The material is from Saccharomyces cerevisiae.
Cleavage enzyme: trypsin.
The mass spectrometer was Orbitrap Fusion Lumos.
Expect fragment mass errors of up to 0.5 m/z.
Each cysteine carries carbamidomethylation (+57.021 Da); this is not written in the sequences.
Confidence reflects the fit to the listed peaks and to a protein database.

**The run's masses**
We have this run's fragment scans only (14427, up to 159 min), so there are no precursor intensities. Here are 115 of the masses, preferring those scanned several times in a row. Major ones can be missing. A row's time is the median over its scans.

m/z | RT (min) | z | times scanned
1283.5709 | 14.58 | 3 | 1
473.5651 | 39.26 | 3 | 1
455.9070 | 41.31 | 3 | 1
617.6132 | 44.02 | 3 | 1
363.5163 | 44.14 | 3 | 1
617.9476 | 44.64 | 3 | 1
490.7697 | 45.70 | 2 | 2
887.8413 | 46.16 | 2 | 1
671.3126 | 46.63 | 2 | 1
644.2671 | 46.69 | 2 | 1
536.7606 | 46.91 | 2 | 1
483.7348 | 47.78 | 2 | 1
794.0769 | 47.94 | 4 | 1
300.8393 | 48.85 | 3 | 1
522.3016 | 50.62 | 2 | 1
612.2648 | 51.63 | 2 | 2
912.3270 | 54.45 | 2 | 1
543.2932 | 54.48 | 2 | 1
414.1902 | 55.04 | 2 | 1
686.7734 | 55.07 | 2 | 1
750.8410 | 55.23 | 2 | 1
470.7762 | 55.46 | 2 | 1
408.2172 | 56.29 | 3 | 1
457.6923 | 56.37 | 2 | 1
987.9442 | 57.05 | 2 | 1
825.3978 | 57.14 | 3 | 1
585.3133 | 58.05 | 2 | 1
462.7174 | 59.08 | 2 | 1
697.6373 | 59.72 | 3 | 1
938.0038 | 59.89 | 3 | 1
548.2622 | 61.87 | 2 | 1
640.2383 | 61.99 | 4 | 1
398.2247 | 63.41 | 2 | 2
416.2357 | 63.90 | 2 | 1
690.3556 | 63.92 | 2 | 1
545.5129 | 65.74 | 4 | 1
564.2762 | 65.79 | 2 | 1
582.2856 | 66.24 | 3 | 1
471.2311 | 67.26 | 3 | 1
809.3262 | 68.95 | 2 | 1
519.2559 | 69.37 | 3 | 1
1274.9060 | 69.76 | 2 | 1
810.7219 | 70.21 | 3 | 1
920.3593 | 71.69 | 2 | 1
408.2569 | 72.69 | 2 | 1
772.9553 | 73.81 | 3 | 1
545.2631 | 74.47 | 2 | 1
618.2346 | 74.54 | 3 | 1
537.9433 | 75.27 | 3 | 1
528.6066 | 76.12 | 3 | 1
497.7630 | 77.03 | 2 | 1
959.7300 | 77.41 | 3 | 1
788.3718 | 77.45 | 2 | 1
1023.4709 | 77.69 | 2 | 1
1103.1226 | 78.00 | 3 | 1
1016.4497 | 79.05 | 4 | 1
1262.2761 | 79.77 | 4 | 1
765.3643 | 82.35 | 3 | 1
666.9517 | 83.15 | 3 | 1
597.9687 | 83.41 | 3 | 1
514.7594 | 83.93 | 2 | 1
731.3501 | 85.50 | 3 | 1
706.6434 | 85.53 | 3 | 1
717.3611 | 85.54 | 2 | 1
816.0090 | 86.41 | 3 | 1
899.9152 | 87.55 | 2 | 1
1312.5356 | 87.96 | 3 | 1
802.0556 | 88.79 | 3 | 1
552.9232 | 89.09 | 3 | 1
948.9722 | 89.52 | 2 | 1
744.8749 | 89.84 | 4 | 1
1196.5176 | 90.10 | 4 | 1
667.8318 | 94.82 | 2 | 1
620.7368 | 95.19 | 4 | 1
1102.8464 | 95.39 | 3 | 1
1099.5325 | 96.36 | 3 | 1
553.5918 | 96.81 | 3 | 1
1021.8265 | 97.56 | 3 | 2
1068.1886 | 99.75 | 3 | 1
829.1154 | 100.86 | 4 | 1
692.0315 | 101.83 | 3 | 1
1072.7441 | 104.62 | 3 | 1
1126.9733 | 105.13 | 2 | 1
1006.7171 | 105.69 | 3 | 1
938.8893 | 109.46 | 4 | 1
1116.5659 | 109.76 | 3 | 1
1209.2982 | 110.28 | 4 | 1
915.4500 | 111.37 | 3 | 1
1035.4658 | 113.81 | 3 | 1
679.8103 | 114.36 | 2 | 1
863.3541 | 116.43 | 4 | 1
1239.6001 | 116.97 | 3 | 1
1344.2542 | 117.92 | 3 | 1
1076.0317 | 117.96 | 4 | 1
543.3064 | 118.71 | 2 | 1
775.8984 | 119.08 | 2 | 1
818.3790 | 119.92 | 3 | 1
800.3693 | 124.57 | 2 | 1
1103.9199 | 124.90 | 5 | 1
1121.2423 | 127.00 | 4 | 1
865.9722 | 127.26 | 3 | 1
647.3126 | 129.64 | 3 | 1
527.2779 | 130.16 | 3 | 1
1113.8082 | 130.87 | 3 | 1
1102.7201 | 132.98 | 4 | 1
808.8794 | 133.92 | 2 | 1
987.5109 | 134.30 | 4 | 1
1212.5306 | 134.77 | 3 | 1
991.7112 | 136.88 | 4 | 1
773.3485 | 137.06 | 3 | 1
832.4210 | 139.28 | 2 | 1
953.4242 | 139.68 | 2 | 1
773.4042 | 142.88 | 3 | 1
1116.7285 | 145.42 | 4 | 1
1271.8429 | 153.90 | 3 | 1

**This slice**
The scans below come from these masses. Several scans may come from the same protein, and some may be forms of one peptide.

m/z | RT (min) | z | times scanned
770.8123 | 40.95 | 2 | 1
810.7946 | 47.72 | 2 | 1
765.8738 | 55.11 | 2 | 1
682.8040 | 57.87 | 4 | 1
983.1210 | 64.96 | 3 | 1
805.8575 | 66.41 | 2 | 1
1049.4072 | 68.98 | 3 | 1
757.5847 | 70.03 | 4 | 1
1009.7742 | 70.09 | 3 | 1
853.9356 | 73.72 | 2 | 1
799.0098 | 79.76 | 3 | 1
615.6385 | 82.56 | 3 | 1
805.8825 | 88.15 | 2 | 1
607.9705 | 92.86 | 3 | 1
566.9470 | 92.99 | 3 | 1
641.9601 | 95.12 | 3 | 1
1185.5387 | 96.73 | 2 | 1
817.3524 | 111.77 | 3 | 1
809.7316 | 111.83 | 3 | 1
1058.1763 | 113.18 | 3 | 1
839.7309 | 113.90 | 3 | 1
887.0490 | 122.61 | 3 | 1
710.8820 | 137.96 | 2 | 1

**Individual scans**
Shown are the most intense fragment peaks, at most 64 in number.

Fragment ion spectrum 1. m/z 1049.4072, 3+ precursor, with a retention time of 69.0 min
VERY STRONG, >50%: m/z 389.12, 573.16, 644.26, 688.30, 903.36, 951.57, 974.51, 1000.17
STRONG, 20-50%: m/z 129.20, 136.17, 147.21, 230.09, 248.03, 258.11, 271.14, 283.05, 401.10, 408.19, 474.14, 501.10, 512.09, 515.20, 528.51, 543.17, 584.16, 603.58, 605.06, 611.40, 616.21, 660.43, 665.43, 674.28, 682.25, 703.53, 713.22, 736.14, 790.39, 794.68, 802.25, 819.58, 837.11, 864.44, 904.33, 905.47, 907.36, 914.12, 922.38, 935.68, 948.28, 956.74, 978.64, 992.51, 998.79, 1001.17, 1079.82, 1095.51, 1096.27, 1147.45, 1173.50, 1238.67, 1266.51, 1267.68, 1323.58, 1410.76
Ion assignments: y1 +K 147.21, y3 +LE 389.12, y8++ 501.10, y10 +TA 1173.50, b3 +DER 401.10, b4 +N 515.20, b5 +E 644.26, b7 +YG 864.44, b8 +S 951.57, b10 +GS 1095.51, b12 +GN 1266.51, b13 +G 1323.58, b14 +S 1410.76, b25++ 1238.67, y1-H2O 129.20, y6-H3PO4 688.30, y8-H3PO4 903.36, y9-H3PO4 974.51, y28-H3PO4+++ 935.68, a5 616.21, b4++ or y2-H2O 258.11, imm Y 136.17, y8-H3PO4 isotope 904.33, b12 isotope 1267.68
Candidates:
1) DERNEYGSGSGNGSGSGSCDTATNDS(+79.97)DLEK | 98%
From: Glutathione transferase 3 (GTT3, P39996)

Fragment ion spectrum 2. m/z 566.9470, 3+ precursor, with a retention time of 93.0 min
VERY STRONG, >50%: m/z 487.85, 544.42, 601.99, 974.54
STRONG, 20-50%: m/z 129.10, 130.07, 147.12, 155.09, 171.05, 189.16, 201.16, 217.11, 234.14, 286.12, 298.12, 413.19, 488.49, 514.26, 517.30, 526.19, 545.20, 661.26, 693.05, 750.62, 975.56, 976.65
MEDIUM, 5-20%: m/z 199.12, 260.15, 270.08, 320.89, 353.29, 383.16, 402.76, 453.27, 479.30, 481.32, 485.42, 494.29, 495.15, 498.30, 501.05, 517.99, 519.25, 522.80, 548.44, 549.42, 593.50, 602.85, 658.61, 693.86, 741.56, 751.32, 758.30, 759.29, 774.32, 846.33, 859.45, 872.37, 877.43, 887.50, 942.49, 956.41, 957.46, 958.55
Ion assignments: y1 +K 147.12, y2 +S 234.14, y4 +PY 494.29, y7 +VRQ 877.43, y8 +P 974.54, y8++ 487.85, y9++ +I 544.42, y10++ +D 601.99, y11++ +I 658.61, y12+++ +S(+79.97) 495.15, b2 +TD 217.11, y1-H2O 129.10, y12-H3PO4++ 693.05, y13-H3PO4++ 750.62, b3-H3PO4 286.12, b5-H3PO4 514.26, a2 189.16, b2-H2O or y3++ 199.12, y8 isotope 975.56
Candidates:
1) TDS(+79.97)IDIPVRQPYSK | 95%
2) T(+79.97)DSIDIPVRQPYSK | 5%
Localization is not certain.
From: SNF1 protein kinase subunit beta-1 (SIP1, P32578)

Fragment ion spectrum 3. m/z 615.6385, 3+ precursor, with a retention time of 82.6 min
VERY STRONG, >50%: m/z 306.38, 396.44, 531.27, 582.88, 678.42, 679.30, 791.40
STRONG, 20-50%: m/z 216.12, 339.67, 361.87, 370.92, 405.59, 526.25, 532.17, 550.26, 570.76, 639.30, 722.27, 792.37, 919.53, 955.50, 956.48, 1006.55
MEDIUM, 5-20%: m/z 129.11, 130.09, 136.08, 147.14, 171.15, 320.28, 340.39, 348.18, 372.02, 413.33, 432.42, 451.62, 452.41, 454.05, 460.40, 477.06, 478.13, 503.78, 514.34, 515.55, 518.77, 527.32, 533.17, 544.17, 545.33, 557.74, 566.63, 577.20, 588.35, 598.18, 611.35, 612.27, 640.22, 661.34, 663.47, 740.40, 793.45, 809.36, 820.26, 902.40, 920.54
Ion assignments: y1 +K 147.14, y4 +NNR 531.27, y5 +F 678.42, y5++ 339.67, y6 +L 791.40, y7 +Q 919.53, y7++ 460.40, y8 +S 1006.55, y8++ 503.78, b5 544.17, y1-H2O 129.11, y1-NH3 130.09, y5-NH3 661.34, y9-H3PO4++ 545.33, b5-H2O 526.25, b6-H2O 639.30, b7-H3PO4 740.40, b7-H3PO4++ 370.92, b9-H3PO4 955.50, y6++ or y9+++ 396.44, precursor-H3PO4+++ 582.88, b6-H2O isotope 640.22, y5 isotope 679.30, y6 isotope 792.37, y7 isotope 920.54
Candidates:
1) DRQGSIT(+79.97)SQLFNNRK via the M+1 peak | 75%
2) DRQGS(+79.97)ITSQLFNNRK via the M+1 peak | 20%
Localization is not certain.
From: SNF1 protein kinase subunit beta-1 (SIP1, P32578)

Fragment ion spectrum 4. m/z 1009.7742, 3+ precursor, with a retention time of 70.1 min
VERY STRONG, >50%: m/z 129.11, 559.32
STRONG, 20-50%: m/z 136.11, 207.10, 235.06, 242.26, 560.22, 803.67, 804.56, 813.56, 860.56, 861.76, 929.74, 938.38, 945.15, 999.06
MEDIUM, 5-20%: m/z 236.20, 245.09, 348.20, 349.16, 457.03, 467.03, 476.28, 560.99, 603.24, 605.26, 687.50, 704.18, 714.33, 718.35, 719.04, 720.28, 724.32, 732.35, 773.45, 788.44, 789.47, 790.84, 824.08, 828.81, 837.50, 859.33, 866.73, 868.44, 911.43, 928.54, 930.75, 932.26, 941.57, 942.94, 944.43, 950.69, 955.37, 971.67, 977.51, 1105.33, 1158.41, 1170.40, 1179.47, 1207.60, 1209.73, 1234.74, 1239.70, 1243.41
Ion assignments: y3 +SSR 349.16, y5 +PL 559.32, y6 +K 687.50, y7 +T 788.44, y8 +A 859.33, b2 +AY 235.06, b3 +I 348.20, b4 +K 476.28, b5 +E 605.26, b6 +D 720.28, b10 1207.60, b14++ 828.81, y2-NH3 245.09, y9-H3PO4 928.54, y15-H3PO4++ 813.56, b15-H3PO4++ 837.50, a2 207.10, b22-H3PO4++ or b21++ 1234.74, precursor-H3PO4+++ 977.51, imm Y 136.11, y5 isotope 560.22
Candidates:
1) AYIKEDDDEKPQS(+79.97)GDETS(+79.97)ATKPLSSR | 80%
2) AYIKEDDDEKPQS(+79.97)GDET(+79.97)SATKPLSSR | 10%
3) AYIKEDDDEKPQS(+79.97)GDETSAT(+79.97)KPLSSR | 5%
Localization is not certain.
From: Glutathione transferase 3 (GTT3, P39996)

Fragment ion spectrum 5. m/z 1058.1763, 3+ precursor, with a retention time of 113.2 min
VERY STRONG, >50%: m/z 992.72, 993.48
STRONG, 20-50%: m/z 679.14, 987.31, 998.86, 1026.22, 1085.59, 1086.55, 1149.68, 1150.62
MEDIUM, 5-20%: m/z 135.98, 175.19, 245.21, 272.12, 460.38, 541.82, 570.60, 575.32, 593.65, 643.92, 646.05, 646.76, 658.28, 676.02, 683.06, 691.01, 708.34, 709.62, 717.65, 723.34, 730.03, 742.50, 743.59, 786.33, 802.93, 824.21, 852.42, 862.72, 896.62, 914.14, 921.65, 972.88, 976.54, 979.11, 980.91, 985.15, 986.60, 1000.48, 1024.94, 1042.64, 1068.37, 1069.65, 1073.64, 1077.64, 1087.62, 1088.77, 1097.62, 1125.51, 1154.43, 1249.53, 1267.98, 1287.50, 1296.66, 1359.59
Ion assignments: y1 +R 175.19, y2 +P 272.12, y9 896.62, y11++ +NE 570.60, y18++ 993.48, b4 460.38, b11++ 593.65, b12++ +T 643.92, b13++ +E 708.34, b19-H3PO4++ 1024.94
Candidates:
1) SRTDTVANPSRTES(+79.97)IGS(+79.97)LNENVAGAIVPR via the M+1 peak | 40%
2) something else | 60%
From: Putative serine/threonine-protein kinase YPL150W (YPL150W, Q12152), if the peptide is right

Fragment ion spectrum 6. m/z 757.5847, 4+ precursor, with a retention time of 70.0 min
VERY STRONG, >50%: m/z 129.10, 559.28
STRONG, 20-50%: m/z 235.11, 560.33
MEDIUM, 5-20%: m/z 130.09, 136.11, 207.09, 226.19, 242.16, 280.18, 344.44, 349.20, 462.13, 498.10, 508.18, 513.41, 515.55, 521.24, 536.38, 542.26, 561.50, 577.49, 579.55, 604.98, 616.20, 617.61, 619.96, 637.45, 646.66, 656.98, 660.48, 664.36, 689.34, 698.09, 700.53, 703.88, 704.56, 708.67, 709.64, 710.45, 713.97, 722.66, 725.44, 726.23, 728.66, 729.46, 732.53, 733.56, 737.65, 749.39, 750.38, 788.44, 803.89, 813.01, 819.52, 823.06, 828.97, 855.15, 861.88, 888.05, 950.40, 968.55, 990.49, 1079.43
Ion assignments: y3 +SSR 349.20, y4 +L 462.13, y5 +P 559.28, y5++ 280.18, y6++ +K 344.44, y7 +T 788.44, b2 +AY 235.11, b8 950.40, b9 +E 1079.43, b14++ 828.97, y5-NH3 542.26, y10-H3PO4++ 515.55, y12-H3PO4++ 637.45, y14-H3PO4++ 749.39, y18-H3PO4++ 990.49, a2 207.09, imm Y 136.11, y5 isotope 560.33
Candidates:
1) AYIKEDDDEKPQS(+79.97)GDETS(+79.97)ATKPLSSR | 35%
2) AYIKEDDDEKPQS(+79.97)GDET(+79.97)SATKPLSSR | 25%
3) AYIKEDDDEKPQSGDET(+79.97)S(+79.97)ATKPLSSR | 25%
4) AYIKEDDDEKPQS(+79.97)GDETSAT(+79.97)KPLSSR | 5%
Localization is not certain.
From: Glutathione transferase 3 (GTT3, P39996)

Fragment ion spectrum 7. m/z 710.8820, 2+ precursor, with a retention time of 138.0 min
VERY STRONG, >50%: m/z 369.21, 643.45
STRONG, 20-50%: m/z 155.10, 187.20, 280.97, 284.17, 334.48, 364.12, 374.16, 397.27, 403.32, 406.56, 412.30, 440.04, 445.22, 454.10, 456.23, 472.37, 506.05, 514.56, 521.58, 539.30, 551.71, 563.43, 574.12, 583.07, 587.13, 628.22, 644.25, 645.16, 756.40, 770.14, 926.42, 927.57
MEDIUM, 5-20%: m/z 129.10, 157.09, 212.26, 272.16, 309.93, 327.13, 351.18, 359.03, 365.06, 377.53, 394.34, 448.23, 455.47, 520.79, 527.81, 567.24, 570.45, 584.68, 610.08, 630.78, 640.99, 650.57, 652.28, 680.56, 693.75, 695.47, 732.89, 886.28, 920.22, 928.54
Ion assignments: y4 374.16, y7 +PGD 643.45, y8 +I 756.40, y10 +GL 926.42, b2 +S(+79.97)L 280.97, y1-H2O 129.10, b3-H3PO4 284.17, b3-H2O 364.12, b4-H3PO4 397.27, b5-H3PO4 454.10, b6-H3PO4 567.24, y7 isotope 644.25
Candidates:
1) S(+79.97)LTIGLIPGDGIGK | 98%
From: Homoisocitrate dehydrogenase, mitochondrial (LYS12, P40495)

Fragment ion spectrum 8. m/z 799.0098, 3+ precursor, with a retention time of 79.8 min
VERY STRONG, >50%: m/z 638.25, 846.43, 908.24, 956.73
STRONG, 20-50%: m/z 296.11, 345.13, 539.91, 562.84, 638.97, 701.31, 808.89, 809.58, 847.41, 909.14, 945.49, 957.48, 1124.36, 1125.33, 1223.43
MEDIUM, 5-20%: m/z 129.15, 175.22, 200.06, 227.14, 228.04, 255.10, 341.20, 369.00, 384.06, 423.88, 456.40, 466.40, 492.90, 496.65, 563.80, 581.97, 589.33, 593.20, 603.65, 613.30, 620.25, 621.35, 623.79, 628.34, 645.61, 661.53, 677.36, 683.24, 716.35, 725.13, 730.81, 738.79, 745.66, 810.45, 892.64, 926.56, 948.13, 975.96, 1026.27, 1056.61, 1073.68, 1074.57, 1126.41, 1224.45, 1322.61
Ion assignments: y3 +PTK 345.13, y6 +TSS 620.25, y8 +PE 846.43, y8++ 423.88, y9 +V 945.49, b10 1124.36, b10++ 562.84, b11 +V 1223.43, b12 +V 1322.61, y1-H2O 129.15, b9-H3PO4++ 456.40, a4 341.20, b10-H3PO4 or b19++ 1026.27, y10 or y19-H2O++ 1073.68, y8 isotope 847.41, b10 isotope 1125.33
Candidates:
1) SGSHS(+79.97)NDEDDVVQVPETSSPTK | 55%
2) S(+79.97)GSHSNDEDDVVQVPETSSPTK | 25%
3) SGS(+79.97)HSNDEDDVVQVPETSSPTK | 15%
Localization is not certain.
From: ATP-dependent helicase FUN30 (FUN30, P31380)

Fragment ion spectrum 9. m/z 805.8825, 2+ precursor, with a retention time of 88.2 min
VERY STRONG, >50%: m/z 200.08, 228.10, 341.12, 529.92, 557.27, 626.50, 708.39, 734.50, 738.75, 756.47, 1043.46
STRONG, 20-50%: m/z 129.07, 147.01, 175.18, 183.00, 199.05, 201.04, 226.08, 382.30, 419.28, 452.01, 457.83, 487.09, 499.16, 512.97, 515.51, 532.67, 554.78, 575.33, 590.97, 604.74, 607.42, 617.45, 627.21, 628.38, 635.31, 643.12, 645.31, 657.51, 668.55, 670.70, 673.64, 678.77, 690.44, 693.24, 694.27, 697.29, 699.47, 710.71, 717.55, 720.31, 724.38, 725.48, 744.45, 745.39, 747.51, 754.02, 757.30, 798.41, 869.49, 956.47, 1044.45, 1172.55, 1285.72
Ion assignments: y1 +R 175.18, y6 724.38, b2 +NL 228.10, b3 +L 341.12, y8-H3PO4 798.41, y11-H3PO4 1043.46, y12-H3PO4 1172.55, y13-H3PO4 1285.72, b6-NH3 627.21, a2 200.08, y5 or b5 557.27, y7-H3PO4 or b7-H2O 697.29, y9-H3PO4 or b9-H2O 869.49, y10-H3PO4 or b10-H3PO4 956.47, y11-H3PO4 isotope 1044.45
Candidates:
1) NLLESSATAS(+79.97)PSPTR | 85%
2) NLLESSATASPS(+79.97)PTR | 10%
Localization is not certain.
From: SNF1 protein kinase subunit beta-1 (SIP1, P32578)

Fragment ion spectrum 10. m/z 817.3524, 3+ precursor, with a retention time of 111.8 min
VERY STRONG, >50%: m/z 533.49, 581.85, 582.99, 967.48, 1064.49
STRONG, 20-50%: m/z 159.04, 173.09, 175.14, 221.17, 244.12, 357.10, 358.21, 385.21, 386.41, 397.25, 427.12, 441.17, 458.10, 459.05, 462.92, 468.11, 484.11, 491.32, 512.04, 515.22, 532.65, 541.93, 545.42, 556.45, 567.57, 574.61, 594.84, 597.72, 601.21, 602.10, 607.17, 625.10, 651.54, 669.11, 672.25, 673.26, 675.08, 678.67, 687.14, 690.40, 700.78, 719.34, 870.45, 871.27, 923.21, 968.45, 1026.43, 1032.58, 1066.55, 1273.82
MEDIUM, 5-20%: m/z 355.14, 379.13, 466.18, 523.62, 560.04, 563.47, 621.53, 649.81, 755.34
Ion assignments: y1 +R 175.14, y3 +PL 385.21, y5 +SE 601.21, y6 +A 672.25, y9++ +PS(+79.97)E 533.49, y10++ +P 581.85, y12++ +S(+79.97)A 700.78, b3 +SGV 244.12, b7 687.14, y8-H3PO4 870.45, y9-H3PO4 967.48, y10-H3PO4 1064.49, b5-H2O 441.17, b12-H3PO4++ 560.04, b21-H3PO4++ 1032.58
Candidates:
1) SGVNTLDTSSSS(+79.97)APPS(+79.97)EASEPLR via the M+1 peak | 30%
2) SGVNTLDTSS(+79.97)SSAPPS(+79.97)EASEPLR via the M+1 peak | 15%
3) SGVNTLDTS(+79.97)SSSAPPS(+79.97)EASEPLR via the M+1 peak | 15%
4) SGVNTLDTSSS(+79.97)SAPPS(+79.97)EASEPLR via the M+1 peak | 15%
5) something else | 25%
Localization is not certain.
From: DNA replication licensing factor MCM4 (MCM4, P30665), if the peptide is right

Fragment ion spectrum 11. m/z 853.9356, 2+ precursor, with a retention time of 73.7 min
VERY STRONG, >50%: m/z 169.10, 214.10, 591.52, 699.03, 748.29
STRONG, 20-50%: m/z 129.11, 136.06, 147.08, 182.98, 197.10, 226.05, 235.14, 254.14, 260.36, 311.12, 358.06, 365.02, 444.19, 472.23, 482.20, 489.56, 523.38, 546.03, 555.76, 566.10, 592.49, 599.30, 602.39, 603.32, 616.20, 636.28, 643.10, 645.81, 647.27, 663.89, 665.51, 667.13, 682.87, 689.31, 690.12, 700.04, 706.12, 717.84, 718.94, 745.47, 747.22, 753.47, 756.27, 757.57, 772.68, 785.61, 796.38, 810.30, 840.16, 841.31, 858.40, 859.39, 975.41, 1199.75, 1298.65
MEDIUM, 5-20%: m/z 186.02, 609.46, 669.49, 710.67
Ion assignments: y1 +K 147.08, y5 616.20, y6 +E 745.47, y7 +L 858.40, y12++ 699.03, y13++ +P 747.22, b2 +VN 214.10, b3 +P 311.12, y1-H2O 129.11, y5-NH3 599.30, y12-H3PO4 1298.65, b2-NH3 197.10, a2 186.02, y7 isotope 859.39
Candidates:
1) VNPVGSS(+79.97)KLEQNNIK | 60%
2) VNPVGS(+79.97)SKLEQNNIK | 40%
Localization is not certain.
From: Putative serine/threonine-protein kinase YPL150W (YPL150W, Q12152)

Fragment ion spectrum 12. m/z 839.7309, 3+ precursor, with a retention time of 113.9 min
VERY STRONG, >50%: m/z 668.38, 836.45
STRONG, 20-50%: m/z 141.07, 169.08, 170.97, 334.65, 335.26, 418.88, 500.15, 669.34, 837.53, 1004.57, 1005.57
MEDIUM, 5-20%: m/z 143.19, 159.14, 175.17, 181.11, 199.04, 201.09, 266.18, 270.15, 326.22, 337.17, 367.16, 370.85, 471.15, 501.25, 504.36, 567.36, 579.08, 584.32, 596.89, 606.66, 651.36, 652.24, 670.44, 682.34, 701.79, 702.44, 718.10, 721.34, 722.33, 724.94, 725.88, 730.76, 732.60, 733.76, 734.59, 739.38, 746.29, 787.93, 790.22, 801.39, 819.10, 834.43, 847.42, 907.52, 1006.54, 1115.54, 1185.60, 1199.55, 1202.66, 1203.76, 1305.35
Ion assignments: y1 +R 175.17, y4 +PVE 500.15, y6 +PA 668.38, y6++ 334.65, y7 +A 739.38, y8 +P 836.45, y8++ 418.88, y9 +A 907.52, y10 +P 1004.57, y12 +PT 1202.66, y14++ +AE 701.79, b2 +AV 170.97, b3 +V 270.15, b8 847.42, y6-NH3 651.36, y7-H2O 721.34, y12-NH3 1185.60, a2 143.19, y4 isotope 501.25, y6 isotope 669.34, y8 isotope 837.53, y10 isotope 1005.57, y12 isotope 1203.76
Candidates:
1) AVVEGFDETS(+79.97)AEPTPAPAPAPVER | 40%
2) AVVEGFDET(+79.97)SAEPTPAPAPAPVER | 40%
3) AVVEGFDETSAEPT(+79.97)PAPAPAPVER | 15%
Localization is not certain.
From: ATP-dependent helicase FUN30 (FUN30, P31380)

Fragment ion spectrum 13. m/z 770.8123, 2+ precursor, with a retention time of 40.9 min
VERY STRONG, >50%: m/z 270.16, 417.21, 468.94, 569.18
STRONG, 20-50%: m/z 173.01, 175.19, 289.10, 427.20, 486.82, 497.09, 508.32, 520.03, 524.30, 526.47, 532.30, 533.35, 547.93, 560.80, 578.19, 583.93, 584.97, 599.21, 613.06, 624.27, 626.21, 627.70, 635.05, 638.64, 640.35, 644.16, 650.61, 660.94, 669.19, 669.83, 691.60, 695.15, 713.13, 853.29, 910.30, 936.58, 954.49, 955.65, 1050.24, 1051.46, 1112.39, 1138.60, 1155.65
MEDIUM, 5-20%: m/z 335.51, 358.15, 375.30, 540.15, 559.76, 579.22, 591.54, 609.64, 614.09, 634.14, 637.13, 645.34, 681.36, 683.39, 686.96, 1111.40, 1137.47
Ion assignments: y2 +NR 289.10, y4 +GA 417.21, y5 +D 532.30, y6 +H 669.19, y10++ 583.93, b4 375.30, y8-H3PO4 853.29, y8-H3PO4++ 427.20, y9-H3PO4 954.49, y11-H3PO4 1155.65, b3-H2O 270.16, y1 or b2 175.19, b13-H3PO4++ or y12-H3PO4++ 635.05, y9-H3PO4 isotope 955.65
Candidates:
1) SSISNTS(+79.97)DHDGANR | 95%
From: Uncharacterized protein YMR295C (YMR295C, Q03559)

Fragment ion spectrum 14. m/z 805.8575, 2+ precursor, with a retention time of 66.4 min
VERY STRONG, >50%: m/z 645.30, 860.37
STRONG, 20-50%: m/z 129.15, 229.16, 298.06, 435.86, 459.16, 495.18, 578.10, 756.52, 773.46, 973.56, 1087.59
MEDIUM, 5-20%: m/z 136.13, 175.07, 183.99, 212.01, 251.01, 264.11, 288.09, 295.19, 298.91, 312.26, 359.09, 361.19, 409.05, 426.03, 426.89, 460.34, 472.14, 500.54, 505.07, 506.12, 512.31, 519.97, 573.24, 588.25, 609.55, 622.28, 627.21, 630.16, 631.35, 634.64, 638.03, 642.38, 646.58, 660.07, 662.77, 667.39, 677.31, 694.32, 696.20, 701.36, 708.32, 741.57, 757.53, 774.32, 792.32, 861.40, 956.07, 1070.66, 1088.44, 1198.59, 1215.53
Ion assignments: y1 +R 175.07, y2 +I 288.09, y4 +GN 459.16, y5 +E 588.25, y6 +G 645.30, y7 +Q 773.46, y8 +S 860.37, y9 +L 973.56, y10 +N 1087.59, y11 +Q 1215.53, b2 +NN 229.16, b5 +S(+79.97)QN 638.03, y6-H2O 627.21, y11-NH3 1198.59, b2-NH3 212.01, b3-H3PO4 298.06, b4-H3PO4 426.03, b4-H2O 506.12, y4 isotope 460.34, y7 isotope 774.32, y8 isotope 861.40, y10 isotope 1088.44
Candidates:
1) NNS(+79.97)QNLSQGEGNIR | 99%
From: DNA replication licensing factor MCM4 (MCM4, P30665)

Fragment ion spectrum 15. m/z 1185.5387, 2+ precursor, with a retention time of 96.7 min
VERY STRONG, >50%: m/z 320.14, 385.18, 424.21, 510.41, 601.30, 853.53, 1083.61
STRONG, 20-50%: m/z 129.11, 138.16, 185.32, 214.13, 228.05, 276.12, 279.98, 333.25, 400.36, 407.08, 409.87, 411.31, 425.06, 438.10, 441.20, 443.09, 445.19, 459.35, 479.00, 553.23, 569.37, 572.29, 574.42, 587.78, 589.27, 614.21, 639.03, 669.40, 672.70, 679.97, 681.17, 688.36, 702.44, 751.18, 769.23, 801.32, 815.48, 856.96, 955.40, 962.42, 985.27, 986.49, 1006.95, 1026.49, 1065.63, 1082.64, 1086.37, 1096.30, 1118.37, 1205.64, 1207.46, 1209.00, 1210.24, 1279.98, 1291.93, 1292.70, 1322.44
Ion assignments: y3 +PLR 385.18, y5 +SE 601.30, y7 +EA 801.32, y9 +PS 985.27, y10 +P 1082.64, b5 459.35, b6 +L 572.29, b10 962.42, b5-H2O 441.20, b7-H2O 669.40
Candidates:
1) SGVNTLDTSSSS(+79.97)APPSEASEPLR via the M+1 peak | 20%
2) SGVNTLDTSSS(+79.97)SAPPSEASEPLR via the M+1 peak | 20%
3) SGVNTLDTSS(+79.97)SSAPPSEASEPLR via the M+1 peak | 15%
4) SGVNTLDTS(+79.97)SSSAPPSEASEPLR via the M+1 peak | 15%
5) something else | 30%
Localization is not certain.
From: DNA replication licensing factor MCM4 (MCM4, P30665), if the peptide is right

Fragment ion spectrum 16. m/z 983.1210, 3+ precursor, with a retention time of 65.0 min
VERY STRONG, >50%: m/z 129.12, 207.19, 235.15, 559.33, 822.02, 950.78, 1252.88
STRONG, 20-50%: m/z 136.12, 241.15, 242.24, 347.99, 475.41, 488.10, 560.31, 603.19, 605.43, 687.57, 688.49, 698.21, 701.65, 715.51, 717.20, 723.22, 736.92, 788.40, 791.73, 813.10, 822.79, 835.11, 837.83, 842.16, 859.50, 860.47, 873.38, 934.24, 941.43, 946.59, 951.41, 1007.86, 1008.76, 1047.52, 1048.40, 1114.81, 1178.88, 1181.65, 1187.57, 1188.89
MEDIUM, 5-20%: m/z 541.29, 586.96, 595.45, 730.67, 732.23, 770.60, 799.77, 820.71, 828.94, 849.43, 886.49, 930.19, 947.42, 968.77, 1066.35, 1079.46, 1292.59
Ion assignments: y5 559.33, y6 +K 687.57, y7 +T 788.40, y8 +A 859.50, y9 +S 946.59, y10 +T 1047.52, y20++ 1114.81, b2 +AY 235.15, b5 +IKE 605.43, b9 1079.46, b12++ +KPQ 717.20, b14++ +S(+79.97)G 828.94, b15++ +D 886.49, y5-H2O 541.29, y7-H2O 770.60, y22-H3PO4++ 1187.57, b15-H3PO4++ 837.83, a2 207.19, y16-H3PO4++ or y15++ 822.02, precursor-H3PO4+++ 950.78, imm Y 136.12, y5 isotope 560.31, y9 isotope 947.42, y10 isotope 1048.40
Candidates:
1) AYIKEDDDEKPQS(+79.97)GDETSATKPLSSR | 90%
2) AYIKEDDDEKPQSGDET(+79.97)SATKPLSSR | 5%
Localization is not certain.
From: Glutathione transferase 3 (GTT3, P39996)

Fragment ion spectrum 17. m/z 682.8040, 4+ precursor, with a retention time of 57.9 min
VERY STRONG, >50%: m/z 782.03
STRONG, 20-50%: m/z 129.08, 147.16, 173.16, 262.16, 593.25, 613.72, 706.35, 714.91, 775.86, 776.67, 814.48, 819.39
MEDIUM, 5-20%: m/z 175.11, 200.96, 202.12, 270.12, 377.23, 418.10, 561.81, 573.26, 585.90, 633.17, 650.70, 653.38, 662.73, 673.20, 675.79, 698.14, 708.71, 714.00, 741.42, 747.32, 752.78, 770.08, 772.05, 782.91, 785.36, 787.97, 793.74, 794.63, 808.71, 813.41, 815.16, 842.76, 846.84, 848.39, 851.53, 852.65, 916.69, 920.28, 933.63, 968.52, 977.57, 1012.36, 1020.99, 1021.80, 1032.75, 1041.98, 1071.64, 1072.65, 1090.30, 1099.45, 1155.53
Ion assignments: y1 +K 147.16, y2 +D 262.16, y3 +D 377.23, y5 +SE 593.25, y6 +I 706.35, y8 +VK 933.63, y15++ 842.76, b2 +SS 175.11, b19++ 1012.36, y1-H2O 129.08, y16-H3PO4++ 851.53, y18-H3PO4++ 977.57, y19-H3PO4++ 1020.99, y20-H3PO4++ 1071.64, y22-H3PO4+++ 782.03, b3-H2O 270.12, b6-NH3 573.26, b12-NH3 1155.53, y14++ or y22+++ 814.48
Candidates:
1) SSISNTSDHDGANRAS(+79.97)DVKISEDDK | 98%
From: Uncharacterized protein YMR295C (YMR295C, Q03559)

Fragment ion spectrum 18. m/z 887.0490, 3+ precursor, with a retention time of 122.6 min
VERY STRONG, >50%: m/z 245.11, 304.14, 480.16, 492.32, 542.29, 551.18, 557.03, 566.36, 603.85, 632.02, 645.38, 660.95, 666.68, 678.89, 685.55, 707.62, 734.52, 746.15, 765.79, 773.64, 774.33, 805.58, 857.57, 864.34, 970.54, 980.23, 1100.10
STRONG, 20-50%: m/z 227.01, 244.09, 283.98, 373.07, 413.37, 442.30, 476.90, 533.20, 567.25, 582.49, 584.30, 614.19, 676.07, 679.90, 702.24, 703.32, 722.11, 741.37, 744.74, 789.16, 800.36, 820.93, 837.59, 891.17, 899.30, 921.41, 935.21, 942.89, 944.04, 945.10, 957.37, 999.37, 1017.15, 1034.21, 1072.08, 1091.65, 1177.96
Ion assignments: y2 +ER 304.14, y6 645.38, y7 +E 774.33, y8 +M(+15.99) 921.41, y11++ +DLL 632.02, y13++ +DL 746.15, b14-H3PO4++ 820.93
Candidates:
1) EEDDRLS(+79.97)EDDLDLLM(+15.99)ENAGVER | 85%
2) something else | 15%
From: Transcription elongation factor SPT6 (SPT6, P23615)

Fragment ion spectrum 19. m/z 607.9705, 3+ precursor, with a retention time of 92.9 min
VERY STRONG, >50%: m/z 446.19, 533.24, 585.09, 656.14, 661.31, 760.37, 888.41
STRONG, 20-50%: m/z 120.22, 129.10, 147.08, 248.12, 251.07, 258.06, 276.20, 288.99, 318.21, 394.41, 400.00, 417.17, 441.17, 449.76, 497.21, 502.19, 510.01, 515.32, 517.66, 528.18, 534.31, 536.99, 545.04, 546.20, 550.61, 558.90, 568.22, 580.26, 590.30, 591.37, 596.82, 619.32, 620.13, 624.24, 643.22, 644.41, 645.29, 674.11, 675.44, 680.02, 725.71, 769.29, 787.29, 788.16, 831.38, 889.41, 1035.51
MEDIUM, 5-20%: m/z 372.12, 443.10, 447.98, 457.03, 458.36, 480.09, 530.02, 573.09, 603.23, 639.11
Ion assignments: y1 +K 147.08, y2 +T 248.12, y4 +PT 446.19, y5 +S 533.24, y6 +Q 661.31, y7 +V 760.37, y8 +A 831.38, y9 +G 888.41, y10 +F 1035.51, y13++ +GAL 639.11, b2 +EQ 258.06, b5 +CQG 603.23, b6 +A 674.11, b7 +L 787.29, y1-H2O 129.10, b3-H2O 400.00, b4-H2O 528.18, b7-H2O 769.29, imm F 120.22, y5 isotope 534.31, b7 isotope 788.16, y9 isotope 889.41
Candidates:
1) EQCQGALFGAVQSPTTK | 99%
From: Homoisocitrate dehydrogenase, mitochondrial (LYS12, P40495)

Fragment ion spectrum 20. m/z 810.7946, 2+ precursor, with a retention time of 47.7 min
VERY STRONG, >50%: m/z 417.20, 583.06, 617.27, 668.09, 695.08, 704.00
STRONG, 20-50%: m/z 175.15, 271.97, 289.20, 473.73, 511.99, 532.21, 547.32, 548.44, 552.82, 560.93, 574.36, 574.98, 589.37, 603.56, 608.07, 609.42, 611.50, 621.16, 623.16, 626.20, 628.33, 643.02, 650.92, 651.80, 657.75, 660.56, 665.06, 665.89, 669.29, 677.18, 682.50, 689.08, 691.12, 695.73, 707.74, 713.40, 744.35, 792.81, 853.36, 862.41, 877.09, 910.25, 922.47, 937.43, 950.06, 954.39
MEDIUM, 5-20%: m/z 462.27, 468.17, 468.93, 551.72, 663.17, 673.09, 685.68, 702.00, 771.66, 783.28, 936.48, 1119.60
Ion assignments: y1 +R 175.15, y2 +N 289.20, y4 +GA 417.20, y5 +D 532.21, y8-H3PO4 853.36, y9-H3PO4 954.39
Candidates:
1) SS(+79.97)ISNTS(+79.97)DHDGANR | 30%
2) S(+79.97)SISNTS(+79.97)DHDGANR | 25%
3) SSIS(+79.97)NTS(+79.97)DHDGANR | 10%
4) something else | 35%
Localization is not certain.
From: Uncharacterized protein YMR295C (YMR295C, Q03559), if the peptide is right

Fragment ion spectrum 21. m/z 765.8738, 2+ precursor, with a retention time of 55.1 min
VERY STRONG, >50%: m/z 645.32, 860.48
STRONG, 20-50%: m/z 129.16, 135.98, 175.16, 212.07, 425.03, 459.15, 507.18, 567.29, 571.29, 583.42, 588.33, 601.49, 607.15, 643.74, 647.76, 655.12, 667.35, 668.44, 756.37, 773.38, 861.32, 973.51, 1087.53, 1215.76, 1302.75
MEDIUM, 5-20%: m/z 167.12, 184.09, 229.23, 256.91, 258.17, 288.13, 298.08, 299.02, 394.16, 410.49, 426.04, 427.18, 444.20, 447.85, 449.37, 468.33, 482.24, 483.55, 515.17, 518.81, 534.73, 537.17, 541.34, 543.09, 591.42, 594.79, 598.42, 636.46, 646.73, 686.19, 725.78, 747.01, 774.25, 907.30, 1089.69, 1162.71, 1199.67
Relative to scan 14, this peptide measures about 79.97 Da lighter. The peaks in common include scan 14's y4, y5, y6, y7, y8, y9, y10 and y11.
Ion assignments: y1 +R 175.16, y4 +GNI 459.15, y5 +E 588.33, y6 +G 645.32, y7 +Q 773.38, y8 +S 860.48, y9 +L 973.51, y10 +N 1087.53, y11 +Q 1215.76, y12 +S 1302.75, b2 +NN 229.23, b4 +SQ 444.20, y5-NH3 571.29, y7-NH3 756.37, b2-NH3 212.07, b3-H2O 298.08, b3-NH3 299.02, b4-NH3 427.18, a3 or y2 288.13, y7 isotope 774.25, y8 isotope 861.32
Candidates:
1) NNSQNLSQGEGNIR | 99%
From: DNA replication licensing factor MCM4 (MCM4, P30665)

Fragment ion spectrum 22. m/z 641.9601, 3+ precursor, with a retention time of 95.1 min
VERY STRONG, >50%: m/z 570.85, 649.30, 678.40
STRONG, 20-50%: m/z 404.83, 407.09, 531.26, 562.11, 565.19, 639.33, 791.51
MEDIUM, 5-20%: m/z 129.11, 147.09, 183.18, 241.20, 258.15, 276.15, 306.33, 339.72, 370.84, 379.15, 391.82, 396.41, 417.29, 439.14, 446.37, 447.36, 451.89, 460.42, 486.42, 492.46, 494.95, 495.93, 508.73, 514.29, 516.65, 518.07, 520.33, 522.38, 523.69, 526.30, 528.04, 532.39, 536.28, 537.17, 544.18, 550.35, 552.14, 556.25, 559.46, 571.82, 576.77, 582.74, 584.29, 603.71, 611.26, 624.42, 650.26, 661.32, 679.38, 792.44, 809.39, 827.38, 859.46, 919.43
Ion assignments: y1 +K 147.09, y3 +NR 417.29, y4 +N 531.26, y5 +F 678.40, y5++ 339.72, y6 +L 791.51, y6++ 396.41, y7 +Q 919.43, y7++ 460.42, y8++ +S(+79.97) 544.18, y1-H2O 129.11, y4-NH3 514.29, y5-NH3 661.32, b4-H2O 439.14, b5-H3PO4 526.30, b6-H3PO4 639.33, b7-H3PO4++ 370.84, b9-H3PO4++ 518.07, y8-H3PO4++ or b8-NH3++ 494.95, y5 isotope 679.38, y6 isotope 792.44
Candidates:
1) DRQGS(+79.97)ITS(+79.97)QLFNNRK | 65%
2) DRQGSIT(+79.97)S(+79.97)QLFNNRK | 30%
Localization is not certain.
From: SNF1 protein kinase subunit beta-1 (SIP1, P32578)

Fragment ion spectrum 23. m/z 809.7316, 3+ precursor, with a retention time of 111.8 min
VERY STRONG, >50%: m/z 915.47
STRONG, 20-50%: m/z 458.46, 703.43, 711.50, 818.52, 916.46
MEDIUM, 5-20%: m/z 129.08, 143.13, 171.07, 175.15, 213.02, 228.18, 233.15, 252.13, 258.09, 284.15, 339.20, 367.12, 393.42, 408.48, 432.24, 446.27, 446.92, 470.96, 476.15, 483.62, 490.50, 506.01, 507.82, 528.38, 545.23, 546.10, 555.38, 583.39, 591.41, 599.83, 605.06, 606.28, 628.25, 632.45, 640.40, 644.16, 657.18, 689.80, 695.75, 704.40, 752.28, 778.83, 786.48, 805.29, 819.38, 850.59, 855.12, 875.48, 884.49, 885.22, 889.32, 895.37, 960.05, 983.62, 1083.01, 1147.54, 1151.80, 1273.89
Ion assignments: y1 +R 175.15, y4 +ASL 446.27, y5 +V 545.23, y6 +S 632.45, y7 +A 703.43, y8 +D 818.52, y9 +P 915.47, y9++ 458.46, y10++ +V 507.82, b2 +VA 171.07, b3 +S 258.09, b15++ 805.29, y5-NH3 528.38, a2 143.13, y7 isotope 704.40, y8 isotope 819.38, y9 isotope 916.46
Candidates:
1) VASSS(+79.97)PLKPTS(+79.97)PTVPDASVASLR | 40%
2) VASS(+79.97)SPLKPTS(+79.97)PTVPDASVASLR | 10%
3) VASSSPLKPT(+79.97)S(+79.97)PTVPDASVASLR | 10%
4) VASS(+79.97)S(+79.97)PLKPTSPTVPDASVASLR | 10%
5) something else | 30%
Localization is not certain.
From: ATP-dependent helicase FUN30 (FUN30, P31380), if the peptide is right

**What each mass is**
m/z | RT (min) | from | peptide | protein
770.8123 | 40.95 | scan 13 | SSISNTS(+79.97)DHDGANR | YMR295C
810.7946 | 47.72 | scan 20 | SS(+79.97)ISNTS(+79.97)DHDGANR (only a guess) | YMR295C, if the peptide is right
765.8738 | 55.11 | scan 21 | NNSQNLSQGEGNIR | MCM4
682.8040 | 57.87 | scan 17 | SSISNTSDHDGANRAS(+79.97)DVKISEDDK | YMR295C
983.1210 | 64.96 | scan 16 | AYIKEDDDEKPQS(+79.97)GDETSATKPLSSR (site uncertain) | GTT3
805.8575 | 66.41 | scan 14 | NNS(+79.97)QNLSQGEGNIR | MCM4
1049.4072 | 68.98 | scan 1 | DERNEYGSGSGNGSGSGSCDTATNDS(+79.97)DLEK | GTT3
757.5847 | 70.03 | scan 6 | AYIKEDDDEKPQS(+79.97)GDETS(+79.97)ATKPLSSR (site uncertain) | GTT3
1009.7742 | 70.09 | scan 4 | AYIKEDDDEKPQS(+79.97)GDETS(+79.97)ATKPLSSR (site uncertain) | GTT3
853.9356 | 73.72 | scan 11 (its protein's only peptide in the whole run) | VNPVGSS(+79.97)KLEQNNIK (site uncertain) | YPL150W (rests on one peptide)
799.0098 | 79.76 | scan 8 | SGSHS(+79.97)NDEDDVVQVPETSSPTK (site uncertain) | FUN30
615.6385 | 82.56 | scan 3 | DRQGSIT(+79.97)SQLFNNRK via the M+1 peak (site uncertain) | SIP1
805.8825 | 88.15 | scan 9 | NLLESSATAS(+79.97)PSPTR (site uncertain) | SIP1
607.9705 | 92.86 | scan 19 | EQCQGALFGAVQSPTTK | LYS12
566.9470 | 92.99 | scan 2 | TDS(+79.97)IDIPVRQPYSK (site uncertain) | SIP1
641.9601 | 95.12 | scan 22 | DRQGS(+79.97)ITS(+79.97)QLFNNRK (site uncertain) | SIP1
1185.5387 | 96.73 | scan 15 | SGVNTLDTSSSS(+79.97)APPSEASEPLR via the M+1 peak (only a guess) | MCM4, if the peptide is right
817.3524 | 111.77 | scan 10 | SGVNTLDTSSSS(+79.97)APPS(+79.97)EASEPLR via the M+1 peak (only a guess) | MCM4, if the peptide is right
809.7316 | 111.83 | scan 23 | VASSS(+79.97)PLKPTS(+79.97)PTVPDASVASLR (only a guess) | FUN30, if the peptide is right
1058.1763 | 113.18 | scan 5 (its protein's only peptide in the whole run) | SRTDTVANPSRTES(+79.97)IGS(+79.97)LNENVAGAIVPR via the M+1 peak (only a guess) | YPL150W, if the peptide is right (rests on one peptide)
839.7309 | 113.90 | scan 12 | AVVEGFDETS(+79.97)AEPTPAPAPAPVER (site uncertain) | FUN30
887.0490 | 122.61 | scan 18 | EEDDRLS(+79.97)EDDLDLLM(+15.99)ENAGVER | SPT6
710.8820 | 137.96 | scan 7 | S(+79.97)LTIGLIPGDGIGK | LYS12

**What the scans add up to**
- Scans 1, 4, 6 and 16: 2 peptides of Glutathione transferase 3 (GTT3, P39996). These scans cover residues 74-129 of its 337 residues.
- Scans 2, 3, 9 and 22: 3 peptides of SNF1 protein kinase subunit beta-1 (SIP1, P32578). These scans cover residues 29-43, 189-203 and 218-231 of its 815 residues.
- Scans 7 and 19: 2 peptides of Homoisocitrate dehydrogenase, mitochondrial (LYS12, P40495). These scans cover residues 23-36 and 86-102 of its 371 residues.
- Scans 8 and 12: 2 peptides of ATP-dependent helicase FUN30 (FUN30, P31380). These scans cover residues 2-23 and 442-465 of its 1131 residues. Scan 23 may belong here too.
- Scans 13 and 17: 2 peptides of Uncharacterized protein YMR295C (YMR295C, Q03559). These scans cover residues 8-32 of its 197 residues. Scan 20 may belong here too.